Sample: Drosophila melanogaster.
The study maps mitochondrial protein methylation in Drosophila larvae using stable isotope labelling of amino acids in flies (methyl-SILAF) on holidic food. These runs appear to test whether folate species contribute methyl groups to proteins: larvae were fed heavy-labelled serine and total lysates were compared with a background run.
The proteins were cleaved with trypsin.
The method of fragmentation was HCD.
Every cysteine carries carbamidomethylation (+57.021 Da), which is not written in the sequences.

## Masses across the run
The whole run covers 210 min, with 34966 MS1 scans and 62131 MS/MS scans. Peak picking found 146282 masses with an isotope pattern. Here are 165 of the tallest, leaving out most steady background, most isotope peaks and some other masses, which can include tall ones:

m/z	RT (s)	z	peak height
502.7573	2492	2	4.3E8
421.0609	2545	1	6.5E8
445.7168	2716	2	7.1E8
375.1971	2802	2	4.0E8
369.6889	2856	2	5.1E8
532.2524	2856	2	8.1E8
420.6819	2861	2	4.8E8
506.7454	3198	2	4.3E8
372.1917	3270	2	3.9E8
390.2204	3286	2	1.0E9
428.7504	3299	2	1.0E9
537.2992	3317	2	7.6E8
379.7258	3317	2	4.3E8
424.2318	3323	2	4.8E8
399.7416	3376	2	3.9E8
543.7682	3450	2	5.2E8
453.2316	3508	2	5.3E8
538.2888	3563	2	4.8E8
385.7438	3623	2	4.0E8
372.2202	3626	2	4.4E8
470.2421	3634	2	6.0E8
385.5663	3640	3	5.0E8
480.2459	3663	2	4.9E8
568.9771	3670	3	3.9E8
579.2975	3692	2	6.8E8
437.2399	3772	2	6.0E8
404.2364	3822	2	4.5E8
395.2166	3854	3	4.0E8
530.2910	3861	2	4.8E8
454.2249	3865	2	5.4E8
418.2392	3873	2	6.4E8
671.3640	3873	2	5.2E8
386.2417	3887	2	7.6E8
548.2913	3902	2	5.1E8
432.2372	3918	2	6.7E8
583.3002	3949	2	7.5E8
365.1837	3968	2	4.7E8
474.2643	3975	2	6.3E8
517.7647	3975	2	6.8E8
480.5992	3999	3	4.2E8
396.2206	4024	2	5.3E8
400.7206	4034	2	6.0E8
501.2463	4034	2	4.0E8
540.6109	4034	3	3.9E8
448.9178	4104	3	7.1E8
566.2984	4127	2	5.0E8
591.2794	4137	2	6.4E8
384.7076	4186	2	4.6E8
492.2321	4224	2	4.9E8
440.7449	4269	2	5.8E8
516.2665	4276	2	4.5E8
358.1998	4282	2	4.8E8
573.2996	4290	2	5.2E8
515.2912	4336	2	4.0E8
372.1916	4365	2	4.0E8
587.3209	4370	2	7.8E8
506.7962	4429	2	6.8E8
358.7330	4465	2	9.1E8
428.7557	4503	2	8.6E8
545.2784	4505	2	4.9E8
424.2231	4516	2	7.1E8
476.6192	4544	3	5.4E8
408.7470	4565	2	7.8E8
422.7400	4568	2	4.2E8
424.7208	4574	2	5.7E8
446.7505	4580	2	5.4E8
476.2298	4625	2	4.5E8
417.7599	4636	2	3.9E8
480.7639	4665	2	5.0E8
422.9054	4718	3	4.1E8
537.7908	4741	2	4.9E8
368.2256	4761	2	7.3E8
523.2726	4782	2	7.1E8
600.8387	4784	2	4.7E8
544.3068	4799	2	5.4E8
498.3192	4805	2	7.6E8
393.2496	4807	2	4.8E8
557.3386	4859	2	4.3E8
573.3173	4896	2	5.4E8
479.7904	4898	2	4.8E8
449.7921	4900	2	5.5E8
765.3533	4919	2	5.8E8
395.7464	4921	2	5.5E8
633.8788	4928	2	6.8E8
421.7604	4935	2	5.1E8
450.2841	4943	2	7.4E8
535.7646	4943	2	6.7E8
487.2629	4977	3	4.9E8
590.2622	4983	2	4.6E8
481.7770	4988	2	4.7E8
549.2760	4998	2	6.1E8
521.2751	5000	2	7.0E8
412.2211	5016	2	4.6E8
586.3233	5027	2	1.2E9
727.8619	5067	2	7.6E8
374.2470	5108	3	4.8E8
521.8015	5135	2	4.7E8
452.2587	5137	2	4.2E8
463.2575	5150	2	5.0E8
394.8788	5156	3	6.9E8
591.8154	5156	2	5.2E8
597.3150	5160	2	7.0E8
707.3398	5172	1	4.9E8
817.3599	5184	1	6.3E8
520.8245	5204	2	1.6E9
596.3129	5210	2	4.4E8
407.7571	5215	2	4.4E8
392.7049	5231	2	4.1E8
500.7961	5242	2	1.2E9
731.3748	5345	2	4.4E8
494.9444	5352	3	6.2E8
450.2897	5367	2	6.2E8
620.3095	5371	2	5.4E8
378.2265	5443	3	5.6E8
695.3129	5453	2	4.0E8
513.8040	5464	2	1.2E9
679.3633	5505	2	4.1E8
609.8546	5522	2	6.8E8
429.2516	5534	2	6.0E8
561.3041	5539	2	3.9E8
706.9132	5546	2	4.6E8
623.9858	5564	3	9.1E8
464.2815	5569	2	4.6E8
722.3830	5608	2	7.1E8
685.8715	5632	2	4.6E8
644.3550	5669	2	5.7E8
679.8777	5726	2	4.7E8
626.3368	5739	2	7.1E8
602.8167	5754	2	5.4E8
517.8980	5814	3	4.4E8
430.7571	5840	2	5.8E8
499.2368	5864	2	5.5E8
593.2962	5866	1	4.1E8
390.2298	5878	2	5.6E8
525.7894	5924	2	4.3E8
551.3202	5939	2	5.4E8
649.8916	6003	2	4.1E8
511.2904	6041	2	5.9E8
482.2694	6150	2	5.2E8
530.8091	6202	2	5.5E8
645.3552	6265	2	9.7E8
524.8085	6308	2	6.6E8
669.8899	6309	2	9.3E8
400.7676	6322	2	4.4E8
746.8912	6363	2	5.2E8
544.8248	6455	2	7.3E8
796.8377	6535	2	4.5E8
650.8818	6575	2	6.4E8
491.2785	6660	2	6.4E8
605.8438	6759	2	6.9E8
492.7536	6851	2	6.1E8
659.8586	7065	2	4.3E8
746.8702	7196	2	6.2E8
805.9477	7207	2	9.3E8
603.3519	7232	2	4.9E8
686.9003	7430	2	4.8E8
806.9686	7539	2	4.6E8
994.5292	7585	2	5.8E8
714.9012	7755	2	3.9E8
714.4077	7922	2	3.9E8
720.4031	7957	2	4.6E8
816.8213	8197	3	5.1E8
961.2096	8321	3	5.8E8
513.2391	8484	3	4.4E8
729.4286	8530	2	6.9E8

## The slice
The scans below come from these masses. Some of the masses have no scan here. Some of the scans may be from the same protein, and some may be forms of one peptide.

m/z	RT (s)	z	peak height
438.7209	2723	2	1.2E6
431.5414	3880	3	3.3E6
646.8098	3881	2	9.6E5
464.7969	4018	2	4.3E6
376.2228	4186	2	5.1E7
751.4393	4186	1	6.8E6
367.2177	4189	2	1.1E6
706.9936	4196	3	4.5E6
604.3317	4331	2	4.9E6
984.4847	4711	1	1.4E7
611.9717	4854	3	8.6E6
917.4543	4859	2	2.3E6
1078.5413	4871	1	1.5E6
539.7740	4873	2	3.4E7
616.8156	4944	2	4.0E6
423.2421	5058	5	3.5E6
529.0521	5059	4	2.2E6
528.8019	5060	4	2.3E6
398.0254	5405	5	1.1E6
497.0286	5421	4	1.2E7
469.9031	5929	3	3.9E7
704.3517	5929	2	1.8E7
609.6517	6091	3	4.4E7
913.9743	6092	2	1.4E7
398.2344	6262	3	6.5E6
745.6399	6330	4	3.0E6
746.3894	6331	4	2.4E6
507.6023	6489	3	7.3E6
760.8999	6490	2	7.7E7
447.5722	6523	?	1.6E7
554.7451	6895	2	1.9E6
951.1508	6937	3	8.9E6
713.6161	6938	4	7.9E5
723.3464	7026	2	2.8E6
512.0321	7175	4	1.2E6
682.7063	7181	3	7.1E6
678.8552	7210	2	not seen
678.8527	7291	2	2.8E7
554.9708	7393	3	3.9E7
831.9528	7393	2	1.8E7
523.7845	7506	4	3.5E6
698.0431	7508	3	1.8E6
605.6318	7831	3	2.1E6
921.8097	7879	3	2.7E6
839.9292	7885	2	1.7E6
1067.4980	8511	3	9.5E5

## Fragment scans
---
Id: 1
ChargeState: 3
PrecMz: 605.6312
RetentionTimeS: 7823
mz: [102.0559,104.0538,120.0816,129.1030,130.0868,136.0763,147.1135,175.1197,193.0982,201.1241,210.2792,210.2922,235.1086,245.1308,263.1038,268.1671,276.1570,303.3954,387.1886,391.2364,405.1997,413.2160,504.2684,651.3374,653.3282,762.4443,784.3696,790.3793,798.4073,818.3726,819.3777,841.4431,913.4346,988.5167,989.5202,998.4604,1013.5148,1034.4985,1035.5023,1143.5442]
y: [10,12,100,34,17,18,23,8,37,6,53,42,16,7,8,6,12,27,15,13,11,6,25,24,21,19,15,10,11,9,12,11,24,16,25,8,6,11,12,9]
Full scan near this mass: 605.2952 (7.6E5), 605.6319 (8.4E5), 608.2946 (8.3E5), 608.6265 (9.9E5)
Likeliest peptide: ENADKLMVDFFVEEK via the M+1 peak
How sure: 0.99
Protein: Hydroxysteroid dehydrogenase-like protein 2 (Hsdl2, Q9VB10)
Labelled peaks:
a1	102.0559
immonium M	104.0538
immonium F	120.0816
y1-H2O	129.1030
y1-NH3	130.0868
y1	147.1135
internal DF-CO	235.1086
internal LM	245.1308
internal DF	263.1038
y2	276.1570
y3-H2O	387.1886
y3	405.1997
y4	504.2684
y5	651.3374
b6-H2O	653.3282
b7-H2O	784.3696
y6	798.4073
y7	913.4346
b9-H2O	998.4604
y9	1143.5442

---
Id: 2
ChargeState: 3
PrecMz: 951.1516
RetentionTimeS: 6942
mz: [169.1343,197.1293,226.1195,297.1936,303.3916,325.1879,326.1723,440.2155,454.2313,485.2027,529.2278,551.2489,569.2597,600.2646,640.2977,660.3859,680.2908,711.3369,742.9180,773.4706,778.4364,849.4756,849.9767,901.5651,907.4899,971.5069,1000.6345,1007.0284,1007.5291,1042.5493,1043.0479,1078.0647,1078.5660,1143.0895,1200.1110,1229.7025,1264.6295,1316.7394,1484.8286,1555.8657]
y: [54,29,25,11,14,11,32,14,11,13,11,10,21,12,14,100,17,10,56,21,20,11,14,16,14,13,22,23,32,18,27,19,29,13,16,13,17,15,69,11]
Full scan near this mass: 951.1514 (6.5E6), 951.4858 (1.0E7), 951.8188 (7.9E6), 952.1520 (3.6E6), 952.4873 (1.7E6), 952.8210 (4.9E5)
Likeliest peptide: GAPVENEAAAEDAAAPASGGDVKIPQLFR
How sure: 0.99
Protein: Hydroxysteroid dehydrogenase-like protein 2 (Hsdl2, Q9VB10)
Labelled peaks:
internal PV-CO	169.1343
internal PV	197.1293
b3	226.1195
a4	297.1936
b4	325.1879
internal PVE	326.1723
internal PVEN	440.2155
b5	454.2313
internal PASGGD	485.2027
b6-NH3	551.2489
internal PVENE	569.2597
internal PVENEA	640.2977
y5	660.3859
b7-NH3	680.2908
y14 2+	742.9180
y6	773.4706
y15 2+	778.4364
y17 2+	849.4756
y17 2+ M+1	849.9767
y7	901.5651
y19 2+	971.5069
y8	1000.6345
y20 2+	1007.0284
y20 2+ M+1	1007.5291
y21 2+	1042.5493
y21 2+ M+1	1043.0479
y22 2+	1078.0647
y22 2+ M+1	1078.5660
y11	1229.7025
y12	1316.7394
y14	1484.8286
y15	1555.8657

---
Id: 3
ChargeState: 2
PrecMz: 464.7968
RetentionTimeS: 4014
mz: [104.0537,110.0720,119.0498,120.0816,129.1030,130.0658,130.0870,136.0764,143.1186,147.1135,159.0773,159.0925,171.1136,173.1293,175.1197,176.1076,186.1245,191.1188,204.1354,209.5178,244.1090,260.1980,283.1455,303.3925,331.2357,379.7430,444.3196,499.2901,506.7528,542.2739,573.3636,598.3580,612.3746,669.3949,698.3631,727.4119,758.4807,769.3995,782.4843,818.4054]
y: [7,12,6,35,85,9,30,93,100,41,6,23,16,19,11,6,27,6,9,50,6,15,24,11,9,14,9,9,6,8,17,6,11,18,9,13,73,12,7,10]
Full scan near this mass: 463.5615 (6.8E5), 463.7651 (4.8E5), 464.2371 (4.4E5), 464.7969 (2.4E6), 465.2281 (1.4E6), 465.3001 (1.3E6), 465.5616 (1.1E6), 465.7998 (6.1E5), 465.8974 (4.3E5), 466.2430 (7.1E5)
Likeliest peptide: GIGKEIALK
How sure: 0.99
Protein: Hydroxysteroid dehydrogenase-like protein 2 (Hsdl2, Q9VB10)
Labelled peaks:
y1-H2O	129.1030
y1-NH3	130.0870
a2	143.1186
y1	147.1135
b2	171.1136
internal GK	186.1245
y2	260.1980
y3	331.2357
y7 2+	379.7430
y4	444.3196
y5	573.3636
b6	598.3580
b7	669.3949
y7	758.4807
b8	782.4843

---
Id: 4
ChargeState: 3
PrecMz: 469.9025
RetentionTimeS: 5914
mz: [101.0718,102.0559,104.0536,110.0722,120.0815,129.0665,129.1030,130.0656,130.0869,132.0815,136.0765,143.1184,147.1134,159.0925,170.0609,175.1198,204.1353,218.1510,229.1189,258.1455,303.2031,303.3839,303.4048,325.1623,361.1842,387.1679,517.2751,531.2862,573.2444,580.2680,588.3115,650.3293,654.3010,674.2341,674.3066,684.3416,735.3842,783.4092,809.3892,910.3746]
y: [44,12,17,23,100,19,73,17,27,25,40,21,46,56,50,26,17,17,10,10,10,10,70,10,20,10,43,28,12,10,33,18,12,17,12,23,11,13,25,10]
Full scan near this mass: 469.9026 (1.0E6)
Likeliest peptide: WFGPHVAYTMAK
How sure: 0.90
Protein: Hydroxysteroid dehydrogenase-like protein 2 (Hsdl2, Q9VB10)
Labelled peaks:
immonium M	104.0536
immonium H	110.0722
immonium F	120.0815
y1-H2O	129.1030
y1-NH3	130.0869
immonium Y	136.0765
y1	147.1134
immonium W	159.0925
y2	218.1510
y6	684.3416
y7	783.4092

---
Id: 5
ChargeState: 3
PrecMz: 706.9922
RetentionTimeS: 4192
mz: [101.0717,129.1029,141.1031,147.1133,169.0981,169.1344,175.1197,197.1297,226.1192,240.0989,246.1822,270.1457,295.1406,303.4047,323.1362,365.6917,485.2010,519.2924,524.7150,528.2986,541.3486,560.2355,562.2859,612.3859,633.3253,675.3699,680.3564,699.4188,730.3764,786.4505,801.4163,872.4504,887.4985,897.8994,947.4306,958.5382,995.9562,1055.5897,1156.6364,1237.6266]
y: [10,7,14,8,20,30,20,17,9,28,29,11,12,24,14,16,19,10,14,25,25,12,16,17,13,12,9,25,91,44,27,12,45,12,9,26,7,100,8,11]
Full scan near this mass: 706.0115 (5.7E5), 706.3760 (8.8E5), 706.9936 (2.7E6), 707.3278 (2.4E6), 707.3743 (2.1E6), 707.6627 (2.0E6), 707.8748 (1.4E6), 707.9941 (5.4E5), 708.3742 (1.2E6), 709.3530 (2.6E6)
Likeliest peptide: GAPVENEAAAEDAAAPASGGDVK and a sodium ion in place of a proton (+21.982 Da), position not fixed by the fragments
How sure: 0.40
Competing matches: another sequence or form, probability 0.60
Protein: Hydroxysteroid dehydrogenase-like protein 2 (Hsdl2, Q9VB10), if the peptide is right
Labelled peaks:
a2	101.0717
y1-H2O	129.1029
y1	147.1133
b3	226.1192
y2	246.1822
y8 2+	365.6917
internal PASGGD	485.2010
y6	562.2859
y7	633.3253
y8	730.3764
y9	801.4163
y10	872.4504
y19 2+	897.8994
y20 2+	947.4306
y21 2+	995.9562

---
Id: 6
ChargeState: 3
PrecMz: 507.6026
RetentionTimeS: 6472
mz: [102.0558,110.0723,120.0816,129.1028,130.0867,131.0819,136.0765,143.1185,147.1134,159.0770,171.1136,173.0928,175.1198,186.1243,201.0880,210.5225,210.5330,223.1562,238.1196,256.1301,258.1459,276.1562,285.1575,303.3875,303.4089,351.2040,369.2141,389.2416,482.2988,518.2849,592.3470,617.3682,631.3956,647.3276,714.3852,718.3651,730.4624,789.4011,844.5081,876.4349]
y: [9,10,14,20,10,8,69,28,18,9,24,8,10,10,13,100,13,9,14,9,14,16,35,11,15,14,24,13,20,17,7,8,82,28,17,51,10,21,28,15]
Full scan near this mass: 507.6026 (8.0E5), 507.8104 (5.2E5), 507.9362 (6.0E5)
Likeliest peptide: LPGTIYSAAEEIEK
How sure: 0.99
Protein: Hydroxysteroid dehydrogenase-like protein 2 (Hsdl2, Q9VB10)
Labelled peaks:
immonium E	102.0558
y1-H2O	129.1028
y1-NH3	130.0867
internal GT-CO	131.0819
immonium Y	136.0765
y1	147.1134
internal GT	159.0770
internal AE-CO	173.0928
internal AE	201.0880
internal PGT-H2O	238.1196
internal PGT	256.1301
y2-H2O	258.1459
y2	276.1562
b4-H2O	351.2040
b4	369.2141
y3	389.2416
b5	482.2988
y4	518.2849
y5	647.3276
b7-H2O	714.3852
y6	718.3651
y7	789.4011
y8	876.4349

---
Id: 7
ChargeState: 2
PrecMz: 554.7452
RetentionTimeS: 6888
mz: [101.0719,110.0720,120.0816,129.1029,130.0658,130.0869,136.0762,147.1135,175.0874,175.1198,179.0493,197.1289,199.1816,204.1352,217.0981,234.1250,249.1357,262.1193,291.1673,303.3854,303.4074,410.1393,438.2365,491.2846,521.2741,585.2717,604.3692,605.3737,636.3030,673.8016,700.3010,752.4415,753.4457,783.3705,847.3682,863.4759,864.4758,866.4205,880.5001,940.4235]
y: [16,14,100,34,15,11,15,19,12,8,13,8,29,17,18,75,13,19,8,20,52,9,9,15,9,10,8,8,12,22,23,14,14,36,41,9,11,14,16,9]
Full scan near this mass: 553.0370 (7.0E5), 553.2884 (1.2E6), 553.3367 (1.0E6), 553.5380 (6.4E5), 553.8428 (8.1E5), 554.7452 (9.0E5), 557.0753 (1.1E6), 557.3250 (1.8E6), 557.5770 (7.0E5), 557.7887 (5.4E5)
Likeliest peptide: NFFDM[Oxidation]FSGK
How sure: 0.99
Protein: Hydroxysteroid dehydrogenase-like protein 2 (Hsdl2, Q9VB10)
Labelled peaks:
immonium F	120.0816
y1-H2O	129.1029
y1-NH3	130.0869
y1	147.1135
y2	204.1352
a2	234.1250
b2	262.1193
y3	291.1673
internal FDM[Oxidation]	410.1393
y4	438.2365
y5-CH4SO	521.2741
y5	585.2717
y6-CH4SO	636.3030
y6	700.3010
y7-CH4SO	783.3705
y7	847.3682

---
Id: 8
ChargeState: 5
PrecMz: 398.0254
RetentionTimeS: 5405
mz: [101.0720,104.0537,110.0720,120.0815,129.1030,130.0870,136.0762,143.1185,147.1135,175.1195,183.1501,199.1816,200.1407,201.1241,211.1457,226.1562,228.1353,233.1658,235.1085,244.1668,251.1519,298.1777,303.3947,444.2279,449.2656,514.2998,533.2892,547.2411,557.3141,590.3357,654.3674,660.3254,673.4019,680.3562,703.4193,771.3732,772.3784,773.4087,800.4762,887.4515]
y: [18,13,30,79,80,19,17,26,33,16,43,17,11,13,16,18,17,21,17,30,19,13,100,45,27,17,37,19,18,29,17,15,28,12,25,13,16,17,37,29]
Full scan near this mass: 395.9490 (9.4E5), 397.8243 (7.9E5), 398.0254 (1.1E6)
Likeliest peptide: SNHAHILNISPPLSMKPK via the M+2 peak
How sure: 0.99
Protein: Hydroxysteroid dehydrogenase-like protein 2 (Hsdl2, Q9VB10)
Labelled peaks:
immonium M	104.0537
immonium H	110.0720
y1-H2O	129.1030
y1-NH3	130.0870
y1	147.1135
y2-H2O	226.1562
y2	244.1668
internal ISP	298.1777
b8 2+	444.2279
y8 2+	449.2656
b5	547.2411
internal PLSMK	557.3141
y5	590.3357
internal PPLSMK	654.3674
b6	660.3254
y6	703.4193
b7	773.4087
y7	800.4762
b8	887.4515

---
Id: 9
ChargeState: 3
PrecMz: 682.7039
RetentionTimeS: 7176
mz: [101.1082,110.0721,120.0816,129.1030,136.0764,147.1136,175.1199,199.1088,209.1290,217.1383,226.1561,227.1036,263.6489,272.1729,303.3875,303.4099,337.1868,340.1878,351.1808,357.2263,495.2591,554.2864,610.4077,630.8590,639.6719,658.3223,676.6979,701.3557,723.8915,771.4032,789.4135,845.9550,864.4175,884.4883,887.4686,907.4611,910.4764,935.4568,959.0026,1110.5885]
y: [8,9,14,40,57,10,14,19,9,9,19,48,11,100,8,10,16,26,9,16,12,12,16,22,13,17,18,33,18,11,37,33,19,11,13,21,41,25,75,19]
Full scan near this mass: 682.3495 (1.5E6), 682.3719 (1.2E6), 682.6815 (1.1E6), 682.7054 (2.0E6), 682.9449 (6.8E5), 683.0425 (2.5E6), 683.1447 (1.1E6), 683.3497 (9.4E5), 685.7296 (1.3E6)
Likeliest peptide: KPEIMADAAYAILTREPR via the M+1 peak
How sure: 0.90
Protein: Hydroxysteroid dehydrogenase-like protein 2 (Hsdl2, Q9VB10)
Labelled peaks:
a1	101.1082
immonium Y	136.0764
y1	175.1199
internal PE-CO	199.1088
b2-NH3	209.1290
b2	226.1561
internal PE	227.1036
y2	272.1729
b3-H2O	337.1868
internal PEI	340.1878
y11 2+	630.8590
y17 3+	639.6719
parent-NH3 3+	676.6979
y13 2+	723.8915
y14 2+	789.4135
y15 2+	845.9550
b16 2+	887.4686
y16 2+	910.4764
y17 2+	959.0026

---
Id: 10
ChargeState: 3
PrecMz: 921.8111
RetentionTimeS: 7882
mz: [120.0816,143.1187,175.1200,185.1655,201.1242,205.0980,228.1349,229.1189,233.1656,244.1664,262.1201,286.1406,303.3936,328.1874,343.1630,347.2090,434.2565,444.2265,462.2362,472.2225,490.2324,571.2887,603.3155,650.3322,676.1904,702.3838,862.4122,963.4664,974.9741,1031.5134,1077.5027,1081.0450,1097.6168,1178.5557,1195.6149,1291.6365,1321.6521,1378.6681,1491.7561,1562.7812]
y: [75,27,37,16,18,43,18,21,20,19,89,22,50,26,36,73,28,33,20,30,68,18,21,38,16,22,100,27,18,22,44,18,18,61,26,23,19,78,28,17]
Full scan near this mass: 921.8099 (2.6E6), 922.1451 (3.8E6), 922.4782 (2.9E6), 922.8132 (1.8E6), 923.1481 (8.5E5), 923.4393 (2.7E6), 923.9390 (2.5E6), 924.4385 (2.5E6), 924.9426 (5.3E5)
Likeliest peptide: FGGIDIVINNASAISLTNTPDTDMKR
How sure: 0.99
Protein: Hydroxysteroid dehydrogenase-like protein 2 (Hsdl2, Q9VB10)
Labelled peaks:
immonium F	120.0816
y1	175.1200
internal IS	201.1242
b2	205.0980
internal IN	228.1349
internal ID	229.1189
b3	262.1201
internal GID	286.1406
internal DIV	328.1874
internal GGID	343.1630
y3	434.2565
a5	462.2362
b5-H2O	472.2225
b5	490.2324
b6	603.3155
y5	650.3322
b7	702.3838
y7	862.4122
y8	963.4664
y18 2+	974.9741
y19 2+	1031.5134
y9	1077.5027
y20 2+	1081.0450
y10	1178.5557
y11	1291.6365
y12	1378.6681
y13	1491.7561
y14	1562.7812

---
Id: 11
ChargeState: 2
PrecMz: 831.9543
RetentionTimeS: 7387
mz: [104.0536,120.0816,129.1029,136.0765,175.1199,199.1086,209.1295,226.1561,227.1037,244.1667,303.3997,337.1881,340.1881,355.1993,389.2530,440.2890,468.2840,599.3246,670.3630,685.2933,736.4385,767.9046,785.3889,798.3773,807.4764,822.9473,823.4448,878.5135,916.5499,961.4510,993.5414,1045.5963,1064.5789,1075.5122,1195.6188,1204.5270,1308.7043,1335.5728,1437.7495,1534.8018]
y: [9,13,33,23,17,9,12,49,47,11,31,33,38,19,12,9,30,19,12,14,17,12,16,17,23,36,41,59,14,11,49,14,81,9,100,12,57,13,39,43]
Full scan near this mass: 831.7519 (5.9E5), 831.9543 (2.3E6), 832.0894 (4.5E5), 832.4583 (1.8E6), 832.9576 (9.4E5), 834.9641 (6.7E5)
Likeliest peptide: KPEIMADAAYAILTR
How sure: 0.99
Protein: Hydroxysteroid dehydrogenase-like protein 2 (Hsdl2, Q9VB10)
Labelled peaks:
immonium M	104.0536
immonium Y	136.0765
y1	175.1199
internal PE-CO	199.1086
b2-NH3	209.1295
b2	226.1561
internal PE	227.1037
b3-H2O	337.1881
internal PEI	340.1881
b3	355.1993
y3	389.2530
a4	440.2890
b4	468.2840
b5	599.3246
b6	670.3630
y6	736.4385
y14 2+	767.9046
b7	785.3889
y7	807.4764
parent-H2O 2+	822.9473
parent-NH3 2+	823.4448
y8	878.5135
y9	993.5414
y10	1064.5789
y11	1195.6188
y12	1308.7043
y13	1437.7495
y14	1534.8018

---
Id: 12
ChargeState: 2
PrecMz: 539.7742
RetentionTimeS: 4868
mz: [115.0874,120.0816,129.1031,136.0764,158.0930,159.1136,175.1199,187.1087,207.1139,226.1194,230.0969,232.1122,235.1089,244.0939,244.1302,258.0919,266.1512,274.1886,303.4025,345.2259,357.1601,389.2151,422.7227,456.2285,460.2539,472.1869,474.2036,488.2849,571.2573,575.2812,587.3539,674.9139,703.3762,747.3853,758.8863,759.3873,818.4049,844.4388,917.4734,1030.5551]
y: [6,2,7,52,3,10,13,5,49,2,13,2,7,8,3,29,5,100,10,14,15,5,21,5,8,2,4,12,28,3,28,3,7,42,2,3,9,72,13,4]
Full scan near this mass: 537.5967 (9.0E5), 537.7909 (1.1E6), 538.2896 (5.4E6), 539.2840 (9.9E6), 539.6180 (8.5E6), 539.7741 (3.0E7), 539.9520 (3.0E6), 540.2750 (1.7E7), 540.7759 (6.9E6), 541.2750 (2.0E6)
Likeliest peptide: AYPCVVDVR
How sure: 0.99
Protein: Hydroxysteroid dehydrogenase-like protein 2 (Hsdl2, Q9VB10)
Labelled peaks:
immonium Y	136.0764
y1-NH3	158.0930
y1	175.1199
a2	207.1139
internal PC-CO	230.0969
b2	235.1089
internal PC	258.0919
y2	274.1886
internal PCV	357.1601
y3	389.2151
y7 2+	422.7227
internal PCVV	456.2285
internal CVVD	474.2036
y4	488.2849
internal PCVVD	571.2573
y5	587.3539
y6	747.3853
y7	844.4388

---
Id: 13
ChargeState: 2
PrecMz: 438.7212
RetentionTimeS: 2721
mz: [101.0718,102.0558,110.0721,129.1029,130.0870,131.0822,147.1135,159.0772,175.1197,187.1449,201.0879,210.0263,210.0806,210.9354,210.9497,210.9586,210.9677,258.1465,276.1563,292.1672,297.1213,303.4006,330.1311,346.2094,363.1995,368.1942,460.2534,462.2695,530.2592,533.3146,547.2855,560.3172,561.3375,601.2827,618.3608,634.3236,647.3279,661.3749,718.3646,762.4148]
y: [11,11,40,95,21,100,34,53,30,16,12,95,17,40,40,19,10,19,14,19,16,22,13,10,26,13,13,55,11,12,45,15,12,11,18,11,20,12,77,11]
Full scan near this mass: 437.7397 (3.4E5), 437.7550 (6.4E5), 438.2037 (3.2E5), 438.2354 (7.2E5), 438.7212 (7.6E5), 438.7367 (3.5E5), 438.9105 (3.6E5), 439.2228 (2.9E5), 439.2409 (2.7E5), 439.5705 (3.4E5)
Against scan 6, the neutral mass is about 644.36 Da lighter. Shared peaks include that scan's y1, y2, y5 and y6.
Likeliest peptide: SAAEEIEK
How sure: 0.95
Protein: Hydroxysteroid dehydrogenase-like protein 2 (Hsdl2, Q9VB10)
Labelled peaks:
immonium E	102.0558
y1-H2O	129.1029
y1-NH3	130.0870
a2	131.0822
y1	147.1135
b2	159.0772
y2-H2O	258.1465
y2	276.1563
internal AEE	330.1311
b6	601.2827
y5	647.3279
y6	718.3646

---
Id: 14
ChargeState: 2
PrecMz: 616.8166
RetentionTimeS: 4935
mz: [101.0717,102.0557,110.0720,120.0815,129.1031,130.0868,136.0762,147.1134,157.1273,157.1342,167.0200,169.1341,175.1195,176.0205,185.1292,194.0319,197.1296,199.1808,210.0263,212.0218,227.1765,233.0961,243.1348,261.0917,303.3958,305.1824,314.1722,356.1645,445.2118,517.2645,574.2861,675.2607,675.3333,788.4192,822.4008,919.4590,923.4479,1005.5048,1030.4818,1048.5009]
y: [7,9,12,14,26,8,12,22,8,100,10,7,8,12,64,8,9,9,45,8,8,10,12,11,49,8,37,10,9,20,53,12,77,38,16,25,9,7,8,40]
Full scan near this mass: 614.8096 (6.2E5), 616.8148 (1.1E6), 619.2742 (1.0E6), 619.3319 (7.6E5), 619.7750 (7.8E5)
Likeliest peptide: AIEMLTGPDSAK
How sure: 0.99
Protein: Hydroxysteroid dehydrogenase-like protein 2 (Hsdl2, Q9VB10)
Labelled peaks:
immonium E	102.0557
y1-H2O	129.1031
y1-NH3	130.0868
y1	147.1134
a2	157.1342
b2	185.1292
internal EM-CO	233.0961
internal IE	243.1348
internal EM	261.0917
y3	305.1824
b3	314.1722
b4	445.2118
y5	517.2645
y6	574.2861
y7	675.3333
y8	788.4192
y9	919.4590
y10-H2O	1030.4818
y10	1048.5009

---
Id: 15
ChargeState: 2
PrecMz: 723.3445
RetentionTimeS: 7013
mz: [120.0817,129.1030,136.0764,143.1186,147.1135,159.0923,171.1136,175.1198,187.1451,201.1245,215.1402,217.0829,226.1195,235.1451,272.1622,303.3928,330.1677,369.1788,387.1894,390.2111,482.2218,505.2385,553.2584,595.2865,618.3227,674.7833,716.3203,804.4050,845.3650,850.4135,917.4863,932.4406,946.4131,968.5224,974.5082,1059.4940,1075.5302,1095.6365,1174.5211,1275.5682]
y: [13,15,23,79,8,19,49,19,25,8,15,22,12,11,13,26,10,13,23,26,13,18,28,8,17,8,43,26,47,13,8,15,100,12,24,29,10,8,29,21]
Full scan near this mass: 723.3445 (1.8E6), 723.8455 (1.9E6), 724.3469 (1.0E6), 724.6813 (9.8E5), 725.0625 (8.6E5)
Likeliest peptide: GITDLTEYACFR
How sure: 0.99
Protein: Hydroxysteroid dehydrogenase-like protein 2 (Hsdl2, Q9VB10)
Labelled peaks:
immonium F	120.0817
immonium Y	136.0764
a2	143.1186
b2	171.1136
y1	175.1198
internal IT-CO	187.1451
internal IT	215.1402
internal TD	217.0829
b3	272.1622
internal ITD	330.1677
b4-H2O	369.1788
b4	387.1894
y3	482.2218
y4	553.2584
y5	716.3203
y6	845.3650
y7	946.4131
y8	1059.4940
y9	1174.5211
y10	1275.5682

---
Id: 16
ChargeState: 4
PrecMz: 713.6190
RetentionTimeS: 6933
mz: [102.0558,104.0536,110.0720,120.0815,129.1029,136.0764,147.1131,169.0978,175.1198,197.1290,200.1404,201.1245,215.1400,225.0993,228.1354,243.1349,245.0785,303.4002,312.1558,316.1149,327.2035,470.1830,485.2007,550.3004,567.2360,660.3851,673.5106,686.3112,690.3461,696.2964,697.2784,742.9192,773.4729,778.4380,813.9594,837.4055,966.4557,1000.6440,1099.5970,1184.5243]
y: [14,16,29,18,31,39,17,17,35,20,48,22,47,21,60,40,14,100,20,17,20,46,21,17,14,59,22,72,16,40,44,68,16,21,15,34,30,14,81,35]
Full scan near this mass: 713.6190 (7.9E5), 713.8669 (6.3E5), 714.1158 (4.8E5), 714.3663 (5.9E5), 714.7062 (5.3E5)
The same neutral mass as scan 2, at another charge and at about the same time. The peaks in common include scan 2's y5, y6, y8, y14 2+ and y15 2+.
Likeliest peptide: GAPVENEAAAEDAAAPASGGDVKIPQLFR
How sure: 0.90
Protein: Hydroxysteroid dehydrogenase-like protein 2 (Hsdl2, Q9VB10)
Labelled peaks:
immonium E	102.0558
immonium F	120.0815
y1	175.1198
y5	660.3851
y14 2+	742.9192
y6	773.4729
y15 2+	778.4380
y16 2+	813.9594
y8	1000.6440

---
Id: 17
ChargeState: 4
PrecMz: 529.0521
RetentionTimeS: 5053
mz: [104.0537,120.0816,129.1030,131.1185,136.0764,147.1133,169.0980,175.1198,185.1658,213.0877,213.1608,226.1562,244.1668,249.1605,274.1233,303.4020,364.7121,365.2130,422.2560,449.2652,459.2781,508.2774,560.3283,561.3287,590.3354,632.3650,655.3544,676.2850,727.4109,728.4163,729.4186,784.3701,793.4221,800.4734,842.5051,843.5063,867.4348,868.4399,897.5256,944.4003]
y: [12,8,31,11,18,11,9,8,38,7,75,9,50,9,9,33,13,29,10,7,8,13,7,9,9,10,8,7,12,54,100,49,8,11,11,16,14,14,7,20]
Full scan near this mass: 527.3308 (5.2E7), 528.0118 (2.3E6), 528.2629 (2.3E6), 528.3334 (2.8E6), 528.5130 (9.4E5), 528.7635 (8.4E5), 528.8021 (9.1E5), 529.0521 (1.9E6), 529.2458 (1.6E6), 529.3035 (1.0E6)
Likeliest peptide: KSNHAHILNISPPLSMKPK via the M+1 peak
How sure: 0.90
Protein: Hydroxysteroid dehydrogenase-like protein 2 (Hsdl2, Q9VB10)
Labelled peaks:
immonium M	104.0537
y1-H2O	129.1030
y1	147.1133
y2-H2O	226.1562
y2	244.1668
y8 2+	449.2652
b9 2+	508.2774
y5	590.3354
y7	800.4734
y8	897.5256

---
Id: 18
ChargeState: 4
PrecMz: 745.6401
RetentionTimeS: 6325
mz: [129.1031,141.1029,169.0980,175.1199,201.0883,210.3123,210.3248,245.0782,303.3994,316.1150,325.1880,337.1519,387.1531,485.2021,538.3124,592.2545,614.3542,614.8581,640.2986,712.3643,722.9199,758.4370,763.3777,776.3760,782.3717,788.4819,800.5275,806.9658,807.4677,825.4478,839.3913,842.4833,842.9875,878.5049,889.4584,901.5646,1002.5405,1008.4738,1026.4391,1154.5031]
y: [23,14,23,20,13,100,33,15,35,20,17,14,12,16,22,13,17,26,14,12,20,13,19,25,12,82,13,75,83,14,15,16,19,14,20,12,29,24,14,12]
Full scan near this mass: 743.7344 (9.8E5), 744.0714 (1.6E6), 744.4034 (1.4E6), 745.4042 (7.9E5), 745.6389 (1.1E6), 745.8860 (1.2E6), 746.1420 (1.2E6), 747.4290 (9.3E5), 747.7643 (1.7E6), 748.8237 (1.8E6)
Compared with scan 16, the neutral mass is about 128.08 Da heavier. Shifted by that mass, divided by the ion's charge: scan 16's y5 to 788.4819 (y6 here), y6 to 901.5646 (y7 here), y14 2+ to 806.9658 (y15 2+ here), y15 2+ to 842.4833 (y16 2+ here).
Likeliest peptide: GAPVENEAAAEDAAAPASGGDVKIPQLFRK
How sure: 0.90
Protein: Hydroxysteroid dehydrogenase-like protein 2 (Hsdl2, Q9VB10)
Labelled peaks:
y1-H2O	129.1031
internal AED	316.1150
b4	325.1880
internal AAED	387.1531
internal PASGGD	485.2021
y15 3+	538.3124
internal PVENEA	640.2986
y13 2+	722.9199
y14 2+	758.4370
y6	788.4819
y15 2+	806.9658
y15 2+ M+1	807.4677
b9	839.3913
y16 2+	842.4833
y16 2+ M+1	842.9875
y7	901.5646
b12	1154.5031

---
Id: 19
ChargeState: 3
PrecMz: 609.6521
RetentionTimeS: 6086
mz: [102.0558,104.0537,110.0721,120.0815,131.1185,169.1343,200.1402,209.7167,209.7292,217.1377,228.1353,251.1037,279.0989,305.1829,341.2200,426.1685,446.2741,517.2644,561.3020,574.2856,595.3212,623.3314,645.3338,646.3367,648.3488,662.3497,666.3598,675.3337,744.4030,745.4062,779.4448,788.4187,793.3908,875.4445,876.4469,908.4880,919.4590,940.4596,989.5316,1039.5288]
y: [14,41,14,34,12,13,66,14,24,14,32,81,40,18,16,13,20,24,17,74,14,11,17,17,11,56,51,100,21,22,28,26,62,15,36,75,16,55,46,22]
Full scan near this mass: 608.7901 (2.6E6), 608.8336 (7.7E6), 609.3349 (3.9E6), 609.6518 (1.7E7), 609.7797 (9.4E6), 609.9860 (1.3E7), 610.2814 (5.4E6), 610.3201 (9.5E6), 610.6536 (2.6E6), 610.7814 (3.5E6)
Compared with scan 14, the neutral mass is about 594.32 Da heavier. Shared peaks include that scan's y3, y5, y6, y7, y8 and y9. Shifted by that mass: that scan's b2 to 779.4448 (b8 here), b3 to 908.4880 (b9 here), b4 to 1039.5288 (b10 here).
Likeliest peptide: TAIHTAAIEMLTGPDSAK
How sure: 0.99
Protein: Hydroxysteroid dehydrogenase-like protein 2 (Hsdl2, Q9VB10)
Labelled peaks:
immonium E	102.0558
immonium M	104.0537
immonium H	110.0721
y2-H2O	200.1402
y3	305.1829
y5	517.2644
y6	574.2856
b6	595.3212
b7-H2O	648.3488
b7	666.3598
y7	675.3337
b8	779.4448
y8	788.4187
b9	908.4880
y9	919.4590
b10	1039.5288
Likely also present: DYFMTDAISR, 2+, precursor 609.78. Ions: b2 279.0989, b3 426.1685, y4 446.2741, y5 561.3020, y6 662.3497, y7 793.3908, y8 940.4596

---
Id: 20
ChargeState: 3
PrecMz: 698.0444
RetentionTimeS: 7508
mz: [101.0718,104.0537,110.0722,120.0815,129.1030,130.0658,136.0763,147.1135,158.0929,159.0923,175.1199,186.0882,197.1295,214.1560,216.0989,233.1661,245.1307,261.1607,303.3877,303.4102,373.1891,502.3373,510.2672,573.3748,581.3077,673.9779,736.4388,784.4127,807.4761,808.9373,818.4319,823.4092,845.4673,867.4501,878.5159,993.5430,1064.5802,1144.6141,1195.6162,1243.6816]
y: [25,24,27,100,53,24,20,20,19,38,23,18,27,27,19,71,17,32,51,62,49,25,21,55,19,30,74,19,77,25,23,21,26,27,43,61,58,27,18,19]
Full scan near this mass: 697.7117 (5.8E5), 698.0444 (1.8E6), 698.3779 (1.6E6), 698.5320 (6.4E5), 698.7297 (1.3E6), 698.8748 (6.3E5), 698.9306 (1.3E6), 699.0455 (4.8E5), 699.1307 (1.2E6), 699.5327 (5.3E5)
Relative to scan 11, this peptide measures about 429.22 Da heavier. The peaks in common include scan 11's y1, y6, y7, y8, y9, y10 and y11. Moved by the same mass: that scan's b3 to 784.4127 (b6 here).
Likeliest peptide: WSRKPEIMADAAYAILTR
How sure: 0.99
Protein: Hydroxysteroid dehydrogenase-like protein 2 (Hsdl2, Q9VB10)
Labelled peaks:
immonium M	104.0537
immonium Y	136.0763
y1-NH3	158.0929
immonium W	159.0923
y1	175.1199
y4	502.3373
y5	573.3748
y6	736.4388
b6	784.4127
y7	807.4761
y8	878.5159
y9	993.5430
y10	1064.5802
y11	1195.6162

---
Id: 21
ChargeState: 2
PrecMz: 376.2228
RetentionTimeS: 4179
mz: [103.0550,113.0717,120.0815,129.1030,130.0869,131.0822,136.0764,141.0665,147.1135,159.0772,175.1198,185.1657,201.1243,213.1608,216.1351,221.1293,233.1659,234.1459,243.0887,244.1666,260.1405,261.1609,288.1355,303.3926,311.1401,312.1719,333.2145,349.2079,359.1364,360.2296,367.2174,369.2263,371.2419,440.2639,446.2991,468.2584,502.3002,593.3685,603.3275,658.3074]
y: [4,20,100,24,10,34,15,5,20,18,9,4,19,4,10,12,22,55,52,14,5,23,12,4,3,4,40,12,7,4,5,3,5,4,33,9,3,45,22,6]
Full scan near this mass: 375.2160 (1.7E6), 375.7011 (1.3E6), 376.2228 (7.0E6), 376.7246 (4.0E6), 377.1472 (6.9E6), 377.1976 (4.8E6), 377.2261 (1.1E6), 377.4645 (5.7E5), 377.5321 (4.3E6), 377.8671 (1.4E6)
Likeliest peptide: GTFLVSK
How sure: 0.90
Protein: Hydroxysteroid dehydrogenase-like protein 2 (Hsdl2, Q9VB10)
Labelled peaks:
immonium F	120.0815
y1-H2O	129.1030
y1-NH3	130.0869
a2	131.0822
b2-H2O	141.0665
y1	147.1135
b2	159.0772
internal LV-CO	185.1657
internal LV	213.1608
y2-H2O	216.1351
internal FL-CO	233.1659
y2	234.1459
internal FL	261.1609
b3-H2O	288.1355
y3	333.2145
internal FLV	360.2296
parent-H2O 2+	367.2174
y4	446.2991
y5	593.3685

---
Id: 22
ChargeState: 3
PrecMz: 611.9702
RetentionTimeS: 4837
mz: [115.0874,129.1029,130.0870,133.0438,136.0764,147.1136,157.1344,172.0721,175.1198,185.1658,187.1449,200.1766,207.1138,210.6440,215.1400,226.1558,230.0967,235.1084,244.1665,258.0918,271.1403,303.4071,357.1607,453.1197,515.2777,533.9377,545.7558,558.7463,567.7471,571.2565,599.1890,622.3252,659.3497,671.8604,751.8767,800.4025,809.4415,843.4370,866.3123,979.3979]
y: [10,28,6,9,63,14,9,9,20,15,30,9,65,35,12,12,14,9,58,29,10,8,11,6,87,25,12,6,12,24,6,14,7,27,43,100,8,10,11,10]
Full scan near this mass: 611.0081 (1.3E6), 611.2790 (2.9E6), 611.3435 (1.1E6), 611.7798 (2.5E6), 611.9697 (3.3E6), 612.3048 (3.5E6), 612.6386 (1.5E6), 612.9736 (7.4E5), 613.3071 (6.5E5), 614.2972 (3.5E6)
Relative to scan 12, the neutral mass is about 755.35 Da heavier. The peaks in common include that scan's b2 and y1. Moved by the same mass, divided by the ion's charge: scan 12's y7 2+ to 800.4025 (y13 2+ here).
Likeliest peptide: AYPCVVDVRDEQQVR
How sure: 0.99
Protein: Hydroxysteroid dehydrogenase-like protein 2 (Hsdl2, Q9VB10)
Labelled peaks:
immonium C(cam)	133.0438
immonium Y	136.0764
y1	175.1198
a2	207.1138
internal PC-CO	230.0967
b2	235.1084
internal PC	258.0918
internal PCV	357.1607
y8 2+	515.2777
y13 3+	533.9377
internal PCVVD	571.2565
y10 2+	622.3252
y5	659.3497
y11 2+	671.8604
y12 2+	751.8767
y13 2+	800.4025

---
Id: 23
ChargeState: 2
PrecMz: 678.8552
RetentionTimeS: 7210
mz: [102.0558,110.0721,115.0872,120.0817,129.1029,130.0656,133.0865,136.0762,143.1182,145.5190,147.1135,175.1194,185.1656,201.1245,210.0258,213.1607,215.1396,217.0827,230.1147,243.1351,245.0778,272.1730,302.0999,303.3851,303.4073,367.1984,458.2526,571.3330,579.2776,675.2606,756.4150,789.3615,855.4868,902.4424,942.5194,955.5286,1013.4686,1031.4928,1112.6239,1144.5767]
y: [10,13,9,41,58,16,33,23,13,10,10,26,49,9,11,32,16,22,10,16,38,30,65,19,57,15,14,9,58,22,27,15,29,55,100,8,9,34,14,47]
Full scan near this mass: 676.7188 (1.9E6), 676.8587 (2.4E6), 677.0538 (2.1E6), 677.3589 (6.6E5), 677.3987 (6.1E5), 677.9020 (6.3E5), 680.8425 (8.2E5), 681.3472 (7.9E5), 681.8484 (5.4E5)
Likeliest peptide: DEGISVNALWPR
How sure: 0.99
Protein: Hydroxysteroid dehydrogenase-like protein 2 (Hsdl2, Q9VB10)
Labelled peaks:
immonium E	102.0558
y1	175.1194
a2	217.0827
b2	245.0778
y2	272.1730
b3	302.0999
y3	458.2526
y4	571.3330
y6	756.4150
y7	855.4868
y8	942.5194
y10	1112.6239

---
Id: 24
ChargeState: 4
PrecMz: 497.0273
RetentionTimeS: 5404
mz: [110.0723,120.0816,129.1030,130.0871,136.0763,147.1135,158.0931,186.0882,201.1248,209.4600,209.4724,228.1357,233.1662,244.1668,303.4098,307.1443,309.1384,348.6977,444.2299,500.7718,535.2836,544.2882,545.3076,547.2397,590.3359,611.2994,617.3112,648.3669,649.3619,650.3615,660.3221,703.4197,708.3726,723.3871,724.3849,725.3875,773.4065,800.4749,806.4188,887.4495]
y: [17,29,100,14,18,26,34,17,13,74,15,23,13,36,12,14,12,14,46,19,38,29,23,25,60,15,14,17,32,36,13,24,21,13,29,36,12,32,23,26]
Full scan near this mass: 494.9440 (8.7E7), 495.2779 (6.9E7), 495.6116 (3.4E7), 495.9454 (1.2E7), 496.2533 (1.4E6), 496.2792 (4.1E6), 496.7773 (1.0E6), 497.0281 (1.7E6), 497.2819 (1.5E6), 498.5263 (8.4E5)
Likeliest peptide: SNHAHILNISPPLSMKPK via the M+1 peak
How sure: 0.99
Protein: Hydroxysteroid dehydrogenase-like protein 2 (Hsdl2, Q9VB10)
Labelled peaks:
immonium H	110.0723
y1-H2O	129.1030
y1-NH3	130.0871
y1	147.1135
y2	244.1668
b8 2+	444.2299
b9 2+	500.7718
b10-H2O 2+	535.2836
b10 2+	544.2882
b5	547.2397
y5	590.3359
b6	660.3221
y6	703.4197
b7	773.4065
y7	800.4749
b8	887.4495

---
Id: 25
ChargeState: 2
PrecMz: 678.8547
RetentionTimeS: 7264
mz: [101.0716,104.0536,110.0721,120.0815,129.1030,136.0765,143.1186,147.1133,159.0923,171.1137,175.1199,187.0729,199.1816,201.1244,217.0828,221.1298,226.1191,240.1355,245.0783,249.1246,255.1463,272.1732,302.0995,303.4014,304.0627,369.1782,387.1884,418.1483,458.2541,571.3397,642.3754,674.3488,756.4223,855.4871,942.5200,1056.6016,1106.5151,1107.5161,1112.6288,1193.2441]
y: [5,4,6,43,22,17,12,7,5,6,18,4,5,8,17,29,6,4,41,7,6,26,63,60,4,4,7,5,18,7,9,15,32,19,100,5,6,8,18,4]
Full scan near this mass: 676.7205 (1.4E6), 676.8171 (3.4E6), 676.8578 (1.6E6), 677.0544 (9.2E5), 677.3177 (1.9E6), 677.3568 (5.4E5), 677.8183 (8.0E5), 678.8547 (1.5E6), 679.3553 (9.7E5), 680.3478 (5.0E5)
The same precursor as scan 23. Shared peaks include that scan's y1, y2, y3, y4, y6, y7, y8 and y10.
Likeliest peptide: DEGISVNALWPR
How sure: 0.99
Protein: Hydroxysteroid dehydrogenase-like protein 2 (Hsdl2, Q9VB10)
Labelled peaks:
internal GI-CO	143.1186
immonium W	159.0923
internal GI	171.1137
y1	175.1199
internal EG	187.0729
internal IS	201.1244
a2	217.0828
b2	245.0783
y2-NH3	255.1463
y2	272.1732
b3	302.0995
internal EGIS	387.1884
y3	458.2541
y4	571.3397
y5	642.3754
y6	756.4223
y7	855.4871
y8	942.5200
y10	1112.6288

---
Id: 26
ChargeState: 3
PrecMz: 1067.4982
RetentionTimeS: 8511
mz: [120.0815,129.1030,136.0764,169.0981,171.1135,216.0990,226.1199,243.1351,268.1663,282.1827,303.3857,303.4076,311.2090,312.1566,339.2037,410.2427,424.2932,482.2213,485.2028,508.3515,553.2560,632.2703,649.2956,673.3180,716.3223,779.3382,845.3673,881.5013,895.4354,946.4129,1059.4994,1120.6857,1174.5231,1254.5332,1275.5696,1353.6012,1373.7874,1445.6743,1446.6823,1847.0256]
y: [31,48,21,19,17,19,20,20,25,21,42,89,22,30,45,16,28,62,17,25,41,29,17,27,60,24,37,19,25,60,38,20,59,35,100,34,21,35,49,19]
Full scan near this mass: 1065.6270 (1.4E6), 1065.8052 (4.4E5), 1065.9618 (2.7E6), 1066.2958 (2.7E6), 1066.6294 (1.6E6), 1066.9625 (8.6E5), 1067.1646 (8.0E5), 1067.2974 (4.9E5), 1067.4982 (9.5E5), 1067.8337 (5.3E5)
Likeliest peptide: QSTGQFFVDDEVLESAGITDLTEYACFR via the M+2 peak
How sure: 0.99
Protein: Hydroxysteroid dehydrogenase-like protein 2 (Hsdl2, Q9VB10)
Labelled peaks:
immonium F	120.0815
immonium Y	136.0764
internal GI	171.1135
b2	216.0990
internal LE	243.1351
y3	482.2213
b5-NH3	485.2028
y4	553.2560
b6-NH3	632.2703
b6	649.2956
y5	716.3223
b7-NH3	779.3382
y6	845.3673
b8	895.4354
y7	946.4129
y8	1059.4994
y9	1174.5231
b11	1254.5332
y10	1275.5696
b12	1353.6012
y12	1445.6743
y12 M+1	1446.6823

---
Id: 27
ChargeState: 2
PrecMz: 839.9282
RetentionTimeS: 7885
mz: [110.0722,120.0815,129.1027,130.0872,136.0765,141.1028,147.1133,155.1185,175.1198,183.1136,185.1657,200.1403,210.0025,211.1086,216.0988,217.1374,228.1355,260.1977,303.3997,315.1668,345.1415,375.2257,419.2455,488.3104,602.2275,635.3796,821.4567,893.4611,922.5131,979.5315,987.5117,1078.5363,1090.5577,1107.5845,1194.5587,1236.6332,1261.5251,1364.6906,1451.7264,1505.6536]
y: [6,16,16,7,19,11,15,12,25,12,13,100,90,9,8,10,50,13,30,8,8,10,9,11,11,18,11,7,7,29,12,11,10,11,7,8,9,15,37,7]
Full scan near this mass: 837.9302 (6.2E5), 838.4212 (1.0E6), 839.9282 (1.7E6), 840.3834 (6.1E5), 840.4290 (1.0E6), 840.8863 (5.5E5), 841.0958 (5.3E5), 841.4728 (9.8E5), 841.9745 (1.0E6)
Likeliest peptide: NISGAEQGTWFLDLK
How sure: 0.99
Protein: Hydroxysteroid dehydrogenase-like protein 2 (Hsdl2, Q9VB10)
Labelled peaks:
immonium F	120.0815
y1-H2O	129.1027
y1-NH3	130.0872
y1	147.1133
a2	200.1403
b2-NH3	211.1086
internal SGA	216.0988
b2	228.1355
y2	260.1977
b3	315.1668
internal SGAE	345.1415
y3	375.2257
y4	488.3104
y5	635.3796
y6	821.4567
y7	922.5131
y8	979.5315
y9-NH3	1090.5577
y9	1107.5845
y10	1236.6332
y12	1364.6906
y13	1451.7264

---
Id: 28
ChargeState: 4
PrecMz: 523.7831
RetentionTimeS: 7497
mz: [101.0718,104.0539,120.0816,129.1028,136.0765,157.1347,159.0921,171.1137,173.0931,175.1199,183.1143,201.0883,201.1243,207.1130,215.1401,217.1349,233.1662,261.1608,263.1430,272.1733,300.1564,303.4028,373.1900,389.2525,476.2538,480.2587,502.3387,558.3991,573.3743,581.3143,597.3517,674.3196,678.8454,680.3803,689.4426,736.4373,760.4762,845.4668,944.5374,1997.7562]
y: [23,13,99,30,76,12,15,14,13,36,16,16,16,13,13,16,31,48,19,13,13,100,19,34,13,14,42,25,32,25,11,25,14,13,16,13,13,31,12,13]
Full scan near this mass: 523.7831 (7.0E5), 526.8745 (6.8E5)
The same neutral mass as scan 20, at another charge and at about the same time. Shared peaks include that scan's y1, y4, y5 and y6.
Likeliest peptide: WSRKPEIMADAAYAILTR
How sure: 0.90
Protein: Hydroxysteroid dehydrogenase-like protein 2 (Hsdl2, Q9VB10)
Labelled peaks:
immonium M	104.0539
immonium Y	136.0765
immonium W	159.0921
y1	175.1199
y3	389.2525
y4	502.3387
y5	573.3743
b12 2+	678.8454
y6	736.4373

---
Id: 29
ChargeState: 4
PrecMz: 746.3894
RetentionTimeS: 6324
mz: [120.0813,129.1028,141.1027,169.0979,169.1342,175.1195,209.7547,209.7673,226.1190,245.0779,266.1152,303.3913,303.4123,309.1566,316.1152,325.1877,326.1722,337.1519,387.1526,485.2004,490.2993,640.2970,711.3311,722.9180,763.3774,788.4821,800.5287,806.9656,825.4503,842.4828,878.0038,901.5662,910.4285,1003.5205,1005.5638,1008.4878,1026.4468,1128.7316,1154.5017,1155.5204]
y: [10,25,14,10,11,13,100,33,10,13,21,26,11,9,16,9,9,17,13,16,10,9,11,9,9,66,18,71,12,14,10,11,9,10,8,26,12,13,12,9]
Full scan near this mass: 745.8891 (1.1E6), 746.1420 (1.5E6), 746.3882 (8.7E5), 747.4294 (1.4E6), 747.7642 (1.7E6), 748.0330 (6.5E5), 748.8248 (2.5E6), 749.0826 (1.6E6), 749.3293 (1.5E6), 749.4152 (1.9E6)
Likeliest peptide: GAPVENEAAAEDAAAPASGGDVKIPQLFRK via the M+3 peak
How sure: 0.85
Competing matches: another sequence or form, probability 0.15
Protein: Hydroxysteroid dehydrogenase-like protein 2 (Hsdl2, Q9VB10)
Labelled peaks:
immonium F	120.0813
y1-H2O	129.1028
b3	226.1190
internal AED	316.1152
b4	325.1877
internal PVE	326.1722
internal AAED	387.1526
internal PASGGD	485.2004
internal PVENEA	640.2970
y13 2+	722.9180
y6	788.4821
y15 2+	806.9656
y16 2+	842.4828
y17 2+	878.0038
y7	901.5662
b10	910.4285
y9	1128.7316
b12	1154.5017

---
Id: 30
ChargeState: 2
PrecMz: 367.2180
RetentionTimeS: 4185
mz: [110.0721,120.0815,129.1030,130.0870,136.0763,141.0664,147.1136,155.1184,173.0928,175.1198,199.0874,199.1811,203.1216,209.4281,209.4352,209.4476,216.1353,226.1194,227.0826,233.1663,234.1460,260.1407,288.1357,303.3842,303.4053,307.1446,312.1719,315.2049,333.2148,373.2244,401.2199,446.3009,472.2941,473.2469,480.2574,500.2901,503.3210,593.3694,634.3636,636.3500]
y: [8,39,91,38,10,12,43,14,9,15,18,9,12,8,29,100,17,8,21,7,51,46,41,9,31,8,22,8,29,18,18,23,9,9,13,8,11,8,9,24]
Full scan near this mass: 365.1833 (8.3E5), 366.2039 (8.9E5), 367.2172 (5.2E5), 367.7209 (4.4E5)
Relative to scan 21, the neutral mass is about 18.01 Da lighter. The peaks in common include scan 21's y1, y2, y3, y4 and y5. Moved by the same mass: that scan's b2 to 141.0664.
Likeliest peptide: GT[Dehydrated]FLVSK
How sure: 0.90
Protein: Hydroxysteroid dehydrogenase-like protein 2 (Hsdl2, Q9VB10)
Labelled peaks:
immonium F	120.0815
y1-H2O	129.1030
y1-NH3	130.0870
b2	141.0664
y1	147.1136
y2-H2O	216.1353
y2	234.1460
a3	260.1407
b3	288.1357
y3-H2O	315.2049
y3	333.2148
a4	373.2244
b4	401.2199
y4	446.3009
a5	472.2941
b5	500.2901
y5	593.3694

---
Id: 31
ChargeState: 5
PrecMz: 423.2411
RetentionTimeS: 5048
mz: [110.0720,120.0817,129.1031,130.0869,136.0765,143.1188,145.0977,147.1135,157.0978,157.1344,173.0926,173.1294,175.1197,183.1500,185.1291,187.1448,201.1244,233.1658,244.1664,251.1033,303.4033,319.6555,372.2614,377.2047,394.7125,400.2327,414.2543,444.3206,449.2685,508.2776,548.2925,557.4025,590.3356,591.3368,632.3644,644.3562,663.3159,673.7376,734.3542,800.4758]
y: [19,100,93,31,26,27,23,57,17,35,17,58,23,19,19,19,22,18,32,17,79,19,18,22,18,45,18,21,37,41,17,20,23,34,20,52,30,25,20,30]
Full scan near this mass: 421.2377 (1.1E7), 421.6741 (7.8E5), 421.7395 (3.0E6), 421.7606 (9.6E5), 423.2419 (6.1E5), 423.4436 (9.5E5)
Likeliest peptide: KSNHAHILNISPPLSMKPK
How sure: 0.90
Protein: Hydroxysteroid dehydrogenase-like protein 2 (Hsdl2, Q9VB10)
Labelled peaks:
immonium H	110.0720
y1-H2O	129.1031
y1-NH3	130.0869
y1	147.1135
y2	244.1664
y3	372.2614
b7 2+	394.7125
y8 2+	449.2685
b9 2+	508.2776
y5	590.3356
y7	800.4758

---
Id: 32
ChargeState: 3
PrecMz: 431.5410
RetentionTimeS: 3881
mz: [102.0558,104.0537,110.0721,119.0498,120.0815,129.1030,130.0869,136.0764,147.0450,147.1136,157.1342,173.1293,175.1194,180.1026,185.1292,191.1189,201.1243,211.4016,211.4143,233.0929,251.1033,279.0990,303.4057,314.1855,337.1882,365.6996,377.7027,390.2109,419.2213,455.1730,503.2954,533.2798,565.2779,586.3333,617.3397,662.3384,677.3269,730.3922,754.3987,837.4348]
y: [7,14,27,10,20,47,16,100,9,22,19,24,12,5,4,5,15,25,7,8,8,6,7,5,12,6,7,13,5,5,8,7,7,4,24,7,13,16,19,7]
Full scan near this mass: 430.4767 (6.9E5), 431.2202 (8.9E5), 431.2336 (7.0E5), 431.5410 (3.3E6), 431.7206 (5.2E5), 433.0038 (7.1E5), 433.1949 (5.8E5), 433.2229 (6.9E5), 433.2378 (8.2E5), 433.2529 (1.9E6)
Likeliest peptide: YDLM[Oxidation]HNINTR
How sure: 0.99
Protein: Hydroxysteroid dehydrogenase-like protein 2 (Hsdl2, Q9VB10)
Labelled peaks:
immonium M	104.0537
immonium H	110.0721
immonium Y	136.0764
y1	175.1194
a2	251.1033
b2	279.0990
y6 2+	377.7027
y3	390.2109
y4	503.2954
y9-CH4SO 2+	533.2798
y9 2+	565.2779
y5	617.3397
y6	754.3987
y7-CH4SO	837.4348

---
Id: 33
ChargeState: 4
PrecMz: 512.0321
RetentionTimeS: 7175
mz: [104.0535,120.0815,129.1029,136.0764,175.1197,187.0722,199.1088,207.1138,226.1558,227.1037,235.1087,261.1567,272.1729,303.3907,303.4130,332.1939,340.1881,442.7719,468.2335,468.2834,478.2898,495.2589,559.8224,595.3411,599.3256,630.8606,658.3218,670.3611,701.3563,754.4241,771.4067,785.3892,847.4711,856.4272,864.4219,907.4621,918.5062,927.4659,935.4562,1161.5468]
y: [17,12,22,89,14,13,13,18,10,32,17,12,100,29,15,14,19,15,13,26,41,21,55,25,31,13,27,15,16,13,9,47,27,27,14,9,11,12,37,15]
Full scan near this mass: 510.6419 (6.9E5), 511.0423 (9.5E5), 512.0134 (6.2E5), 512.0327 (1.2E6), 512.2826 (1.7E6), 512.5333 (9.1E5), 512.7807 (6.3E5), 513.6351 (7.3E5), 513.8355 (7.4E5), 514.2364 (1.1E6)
Against scan 11, the neutral mass is about 382.21 Da heavier. Shared peaks include that scan's b2, b4, b5, b6, b7 and y1.
Likeliest peptide: KPEIMADAAYAILTREPR
How sure: 0.90
Protein: Hydroxysteroid dehydrogenase-like protein 2 (Hsdl2, Q9VB10)
Labelled peaks:
immonium M	104.0535
immonium Y	136.0764
y1	175.1197
internal AD	187.0722
internal PE-CO	199.1088
internal AY-CO	207.1138
b2	226.1558
internal PE	227.1037
internal AY	235.1087
y2	272.1729
internal PEI	340.1881
y7 2+	442.7719
b4	468.2834
y8 2+	478.2898
y9 2+	559.8224
y10 2+	595.3411
b5	599.3256
y11 2+	630.8606
b6	670.3611
y6-NH3	754.4241
b7	785.3892
b8	856.4272
b9	927.4659
Likely also present: RHPYFYAPELLYYANK, 4+, precursor 512.02. Ions: y2 261.1567, y3 332.1939, y4 495.2589, y5 658.3218, b5 701.3563, y6 771.4067, b6 864.4219, b7 935.4562, b9 1161.5468

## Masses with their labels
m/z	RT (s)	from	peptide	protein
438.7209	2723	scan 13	SAAEEIEK	Hsdl2
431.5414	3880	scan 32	YDLM[Oxidation]HNINTR	Hsdl2
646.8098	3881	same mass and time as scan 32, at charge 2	YDLM[Oxidation]HNINTR	Hsdl2
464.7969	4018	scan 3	GIGKEIALK	Hsdl2
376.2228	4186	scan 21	GTFLVSK	Hsdl2
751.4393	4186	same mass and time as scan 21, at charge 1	GTFLVSK	Hsdl2
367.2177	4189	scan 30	GT[Dehydrated]FLVSK	Hsdl2
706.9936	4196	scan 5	GAPVENEAAAEDAAAPASGGDVK and a sodium ion in place of a proton (+21.982 Da), position not fixed by the fragments (only a guess)	Hsdl2, if the peptide is right
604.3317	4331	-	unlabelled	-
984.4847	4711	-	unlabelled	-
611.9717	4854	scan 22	AYPCVVDVRDEQQVR	Hsdl2
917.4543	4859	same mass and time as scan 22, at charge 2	AYPCVVDVRDEQQVR	Hsdl2
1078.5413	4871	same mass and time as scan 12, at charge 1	AYPCVVDVR	Hsdl2
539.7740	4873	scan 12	AYPCVVDVR	Hsdl2
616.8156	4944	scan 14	AIEMLTGPDSAK	Hsdl2
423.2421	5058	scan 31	KSNHAHILNISPPLSMKPK	Hsdl2
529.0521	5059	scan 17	KSNHAHILNISPPLSMKPK via the M+1 peak	Hsdl2
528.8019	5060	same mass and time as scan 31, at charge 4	KSNHAHILNISPPLSMKPK	Hsdl2
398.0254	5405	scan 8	SNHAHILNISPPLSMKPK via the M+2 peak	Hsdl2
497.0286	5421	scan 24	SNHAHILNISPPLSMKPK via the M+1 peak	Hsdl2
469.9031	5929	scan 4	WFGPHVAYTMAK	Hsdl2
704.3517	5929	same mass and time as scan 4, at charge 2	WFGPHVAYTMAK	Hsdl2
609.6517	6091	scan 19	TAIHTAAIEMLTGPDSAK	Hsdl2
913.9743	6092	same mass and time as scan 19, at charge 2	TAIHTAAIEMLTGPDSAK	Hsdl2
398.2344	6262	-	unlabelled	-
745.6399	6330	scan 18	GAPVENEAAAEDAAAPASGGDVKIPQLFRK	Hsdl2
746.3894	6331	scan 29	GAPVENEAAAEDAAAPASGGDVKIPQLFRK via the M+3 peak	Hsdl2
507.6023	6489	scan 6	LPGTIYSAAEEIEK	Hsdl2
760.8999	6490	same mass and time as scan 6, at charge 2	LPGTIYSAAEEIEK	Hsdl2
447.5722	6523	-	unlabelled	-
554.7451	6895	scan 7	NFFDM[Oxidation]FSGK	Hsdl2
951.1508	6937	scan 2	GAPVENEAAAEDAAAPASGGDVKIPQLFR	Hsdl2
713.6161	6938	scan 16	GAPVENEAAAEDAAAPASGGDVKIPQLFR	Hsdl2
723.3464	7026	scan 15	GITDLTEYACFR	Hsdl2
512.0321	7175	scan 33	KPEIMADAAYAILTREPR	Hsdl2
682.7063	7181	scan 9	KPEIMADAAYAILTREPR via the M+1 peak	Hsdl2
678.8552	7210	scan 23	DEGISVNALWPR	Hsdl2
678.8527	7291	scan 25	DEGISVNALWPR	Hsdl2
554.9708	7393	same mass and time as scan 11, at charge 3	KPEIMADAAYAILTR	Hsdl2
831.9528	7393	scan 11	KPEIMADAAYAILTR	Hsdl2
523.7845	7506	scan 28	WSRKPEIMADAAYAILTR	Hsdl2
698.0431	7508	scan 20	WSRKPEIMADAAYAILTR	Hsdl2
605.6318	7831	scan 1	ENADKLMVDFFVEEK via the M+1 peak	Hsdl2
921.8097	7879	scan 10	FGGIDIVINNASAISLTNTPDTDMKR	Hsdl2
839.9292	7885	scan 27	NISGAEQGTWFLDLK	Hsdl2
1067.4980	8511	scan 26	QSTGQFFVDDEVLESAGITDLTEYACFR via the M+2 peak	Hsdl2

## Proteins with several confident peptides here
- Scans 1, 2, 3, 4, 6, 7, 8, 9, 10, 11, 12, 13, 14, 15, 16, 17, 18, 19, 20, 21, 22, 23, 24, 25, 26, 27, 28, 29, 30, 31, 32 and 33: 24 peptides of Hydroxysteroid dehydrogenase-like protein 2 (Hsdl2, Q9VB10). These scans cover residues 20-28, 49-62, 67-81, 91-133, 141-171, 187-310, 330-344 and 369-377 of its 412 residues. Scan 5 may belong here too.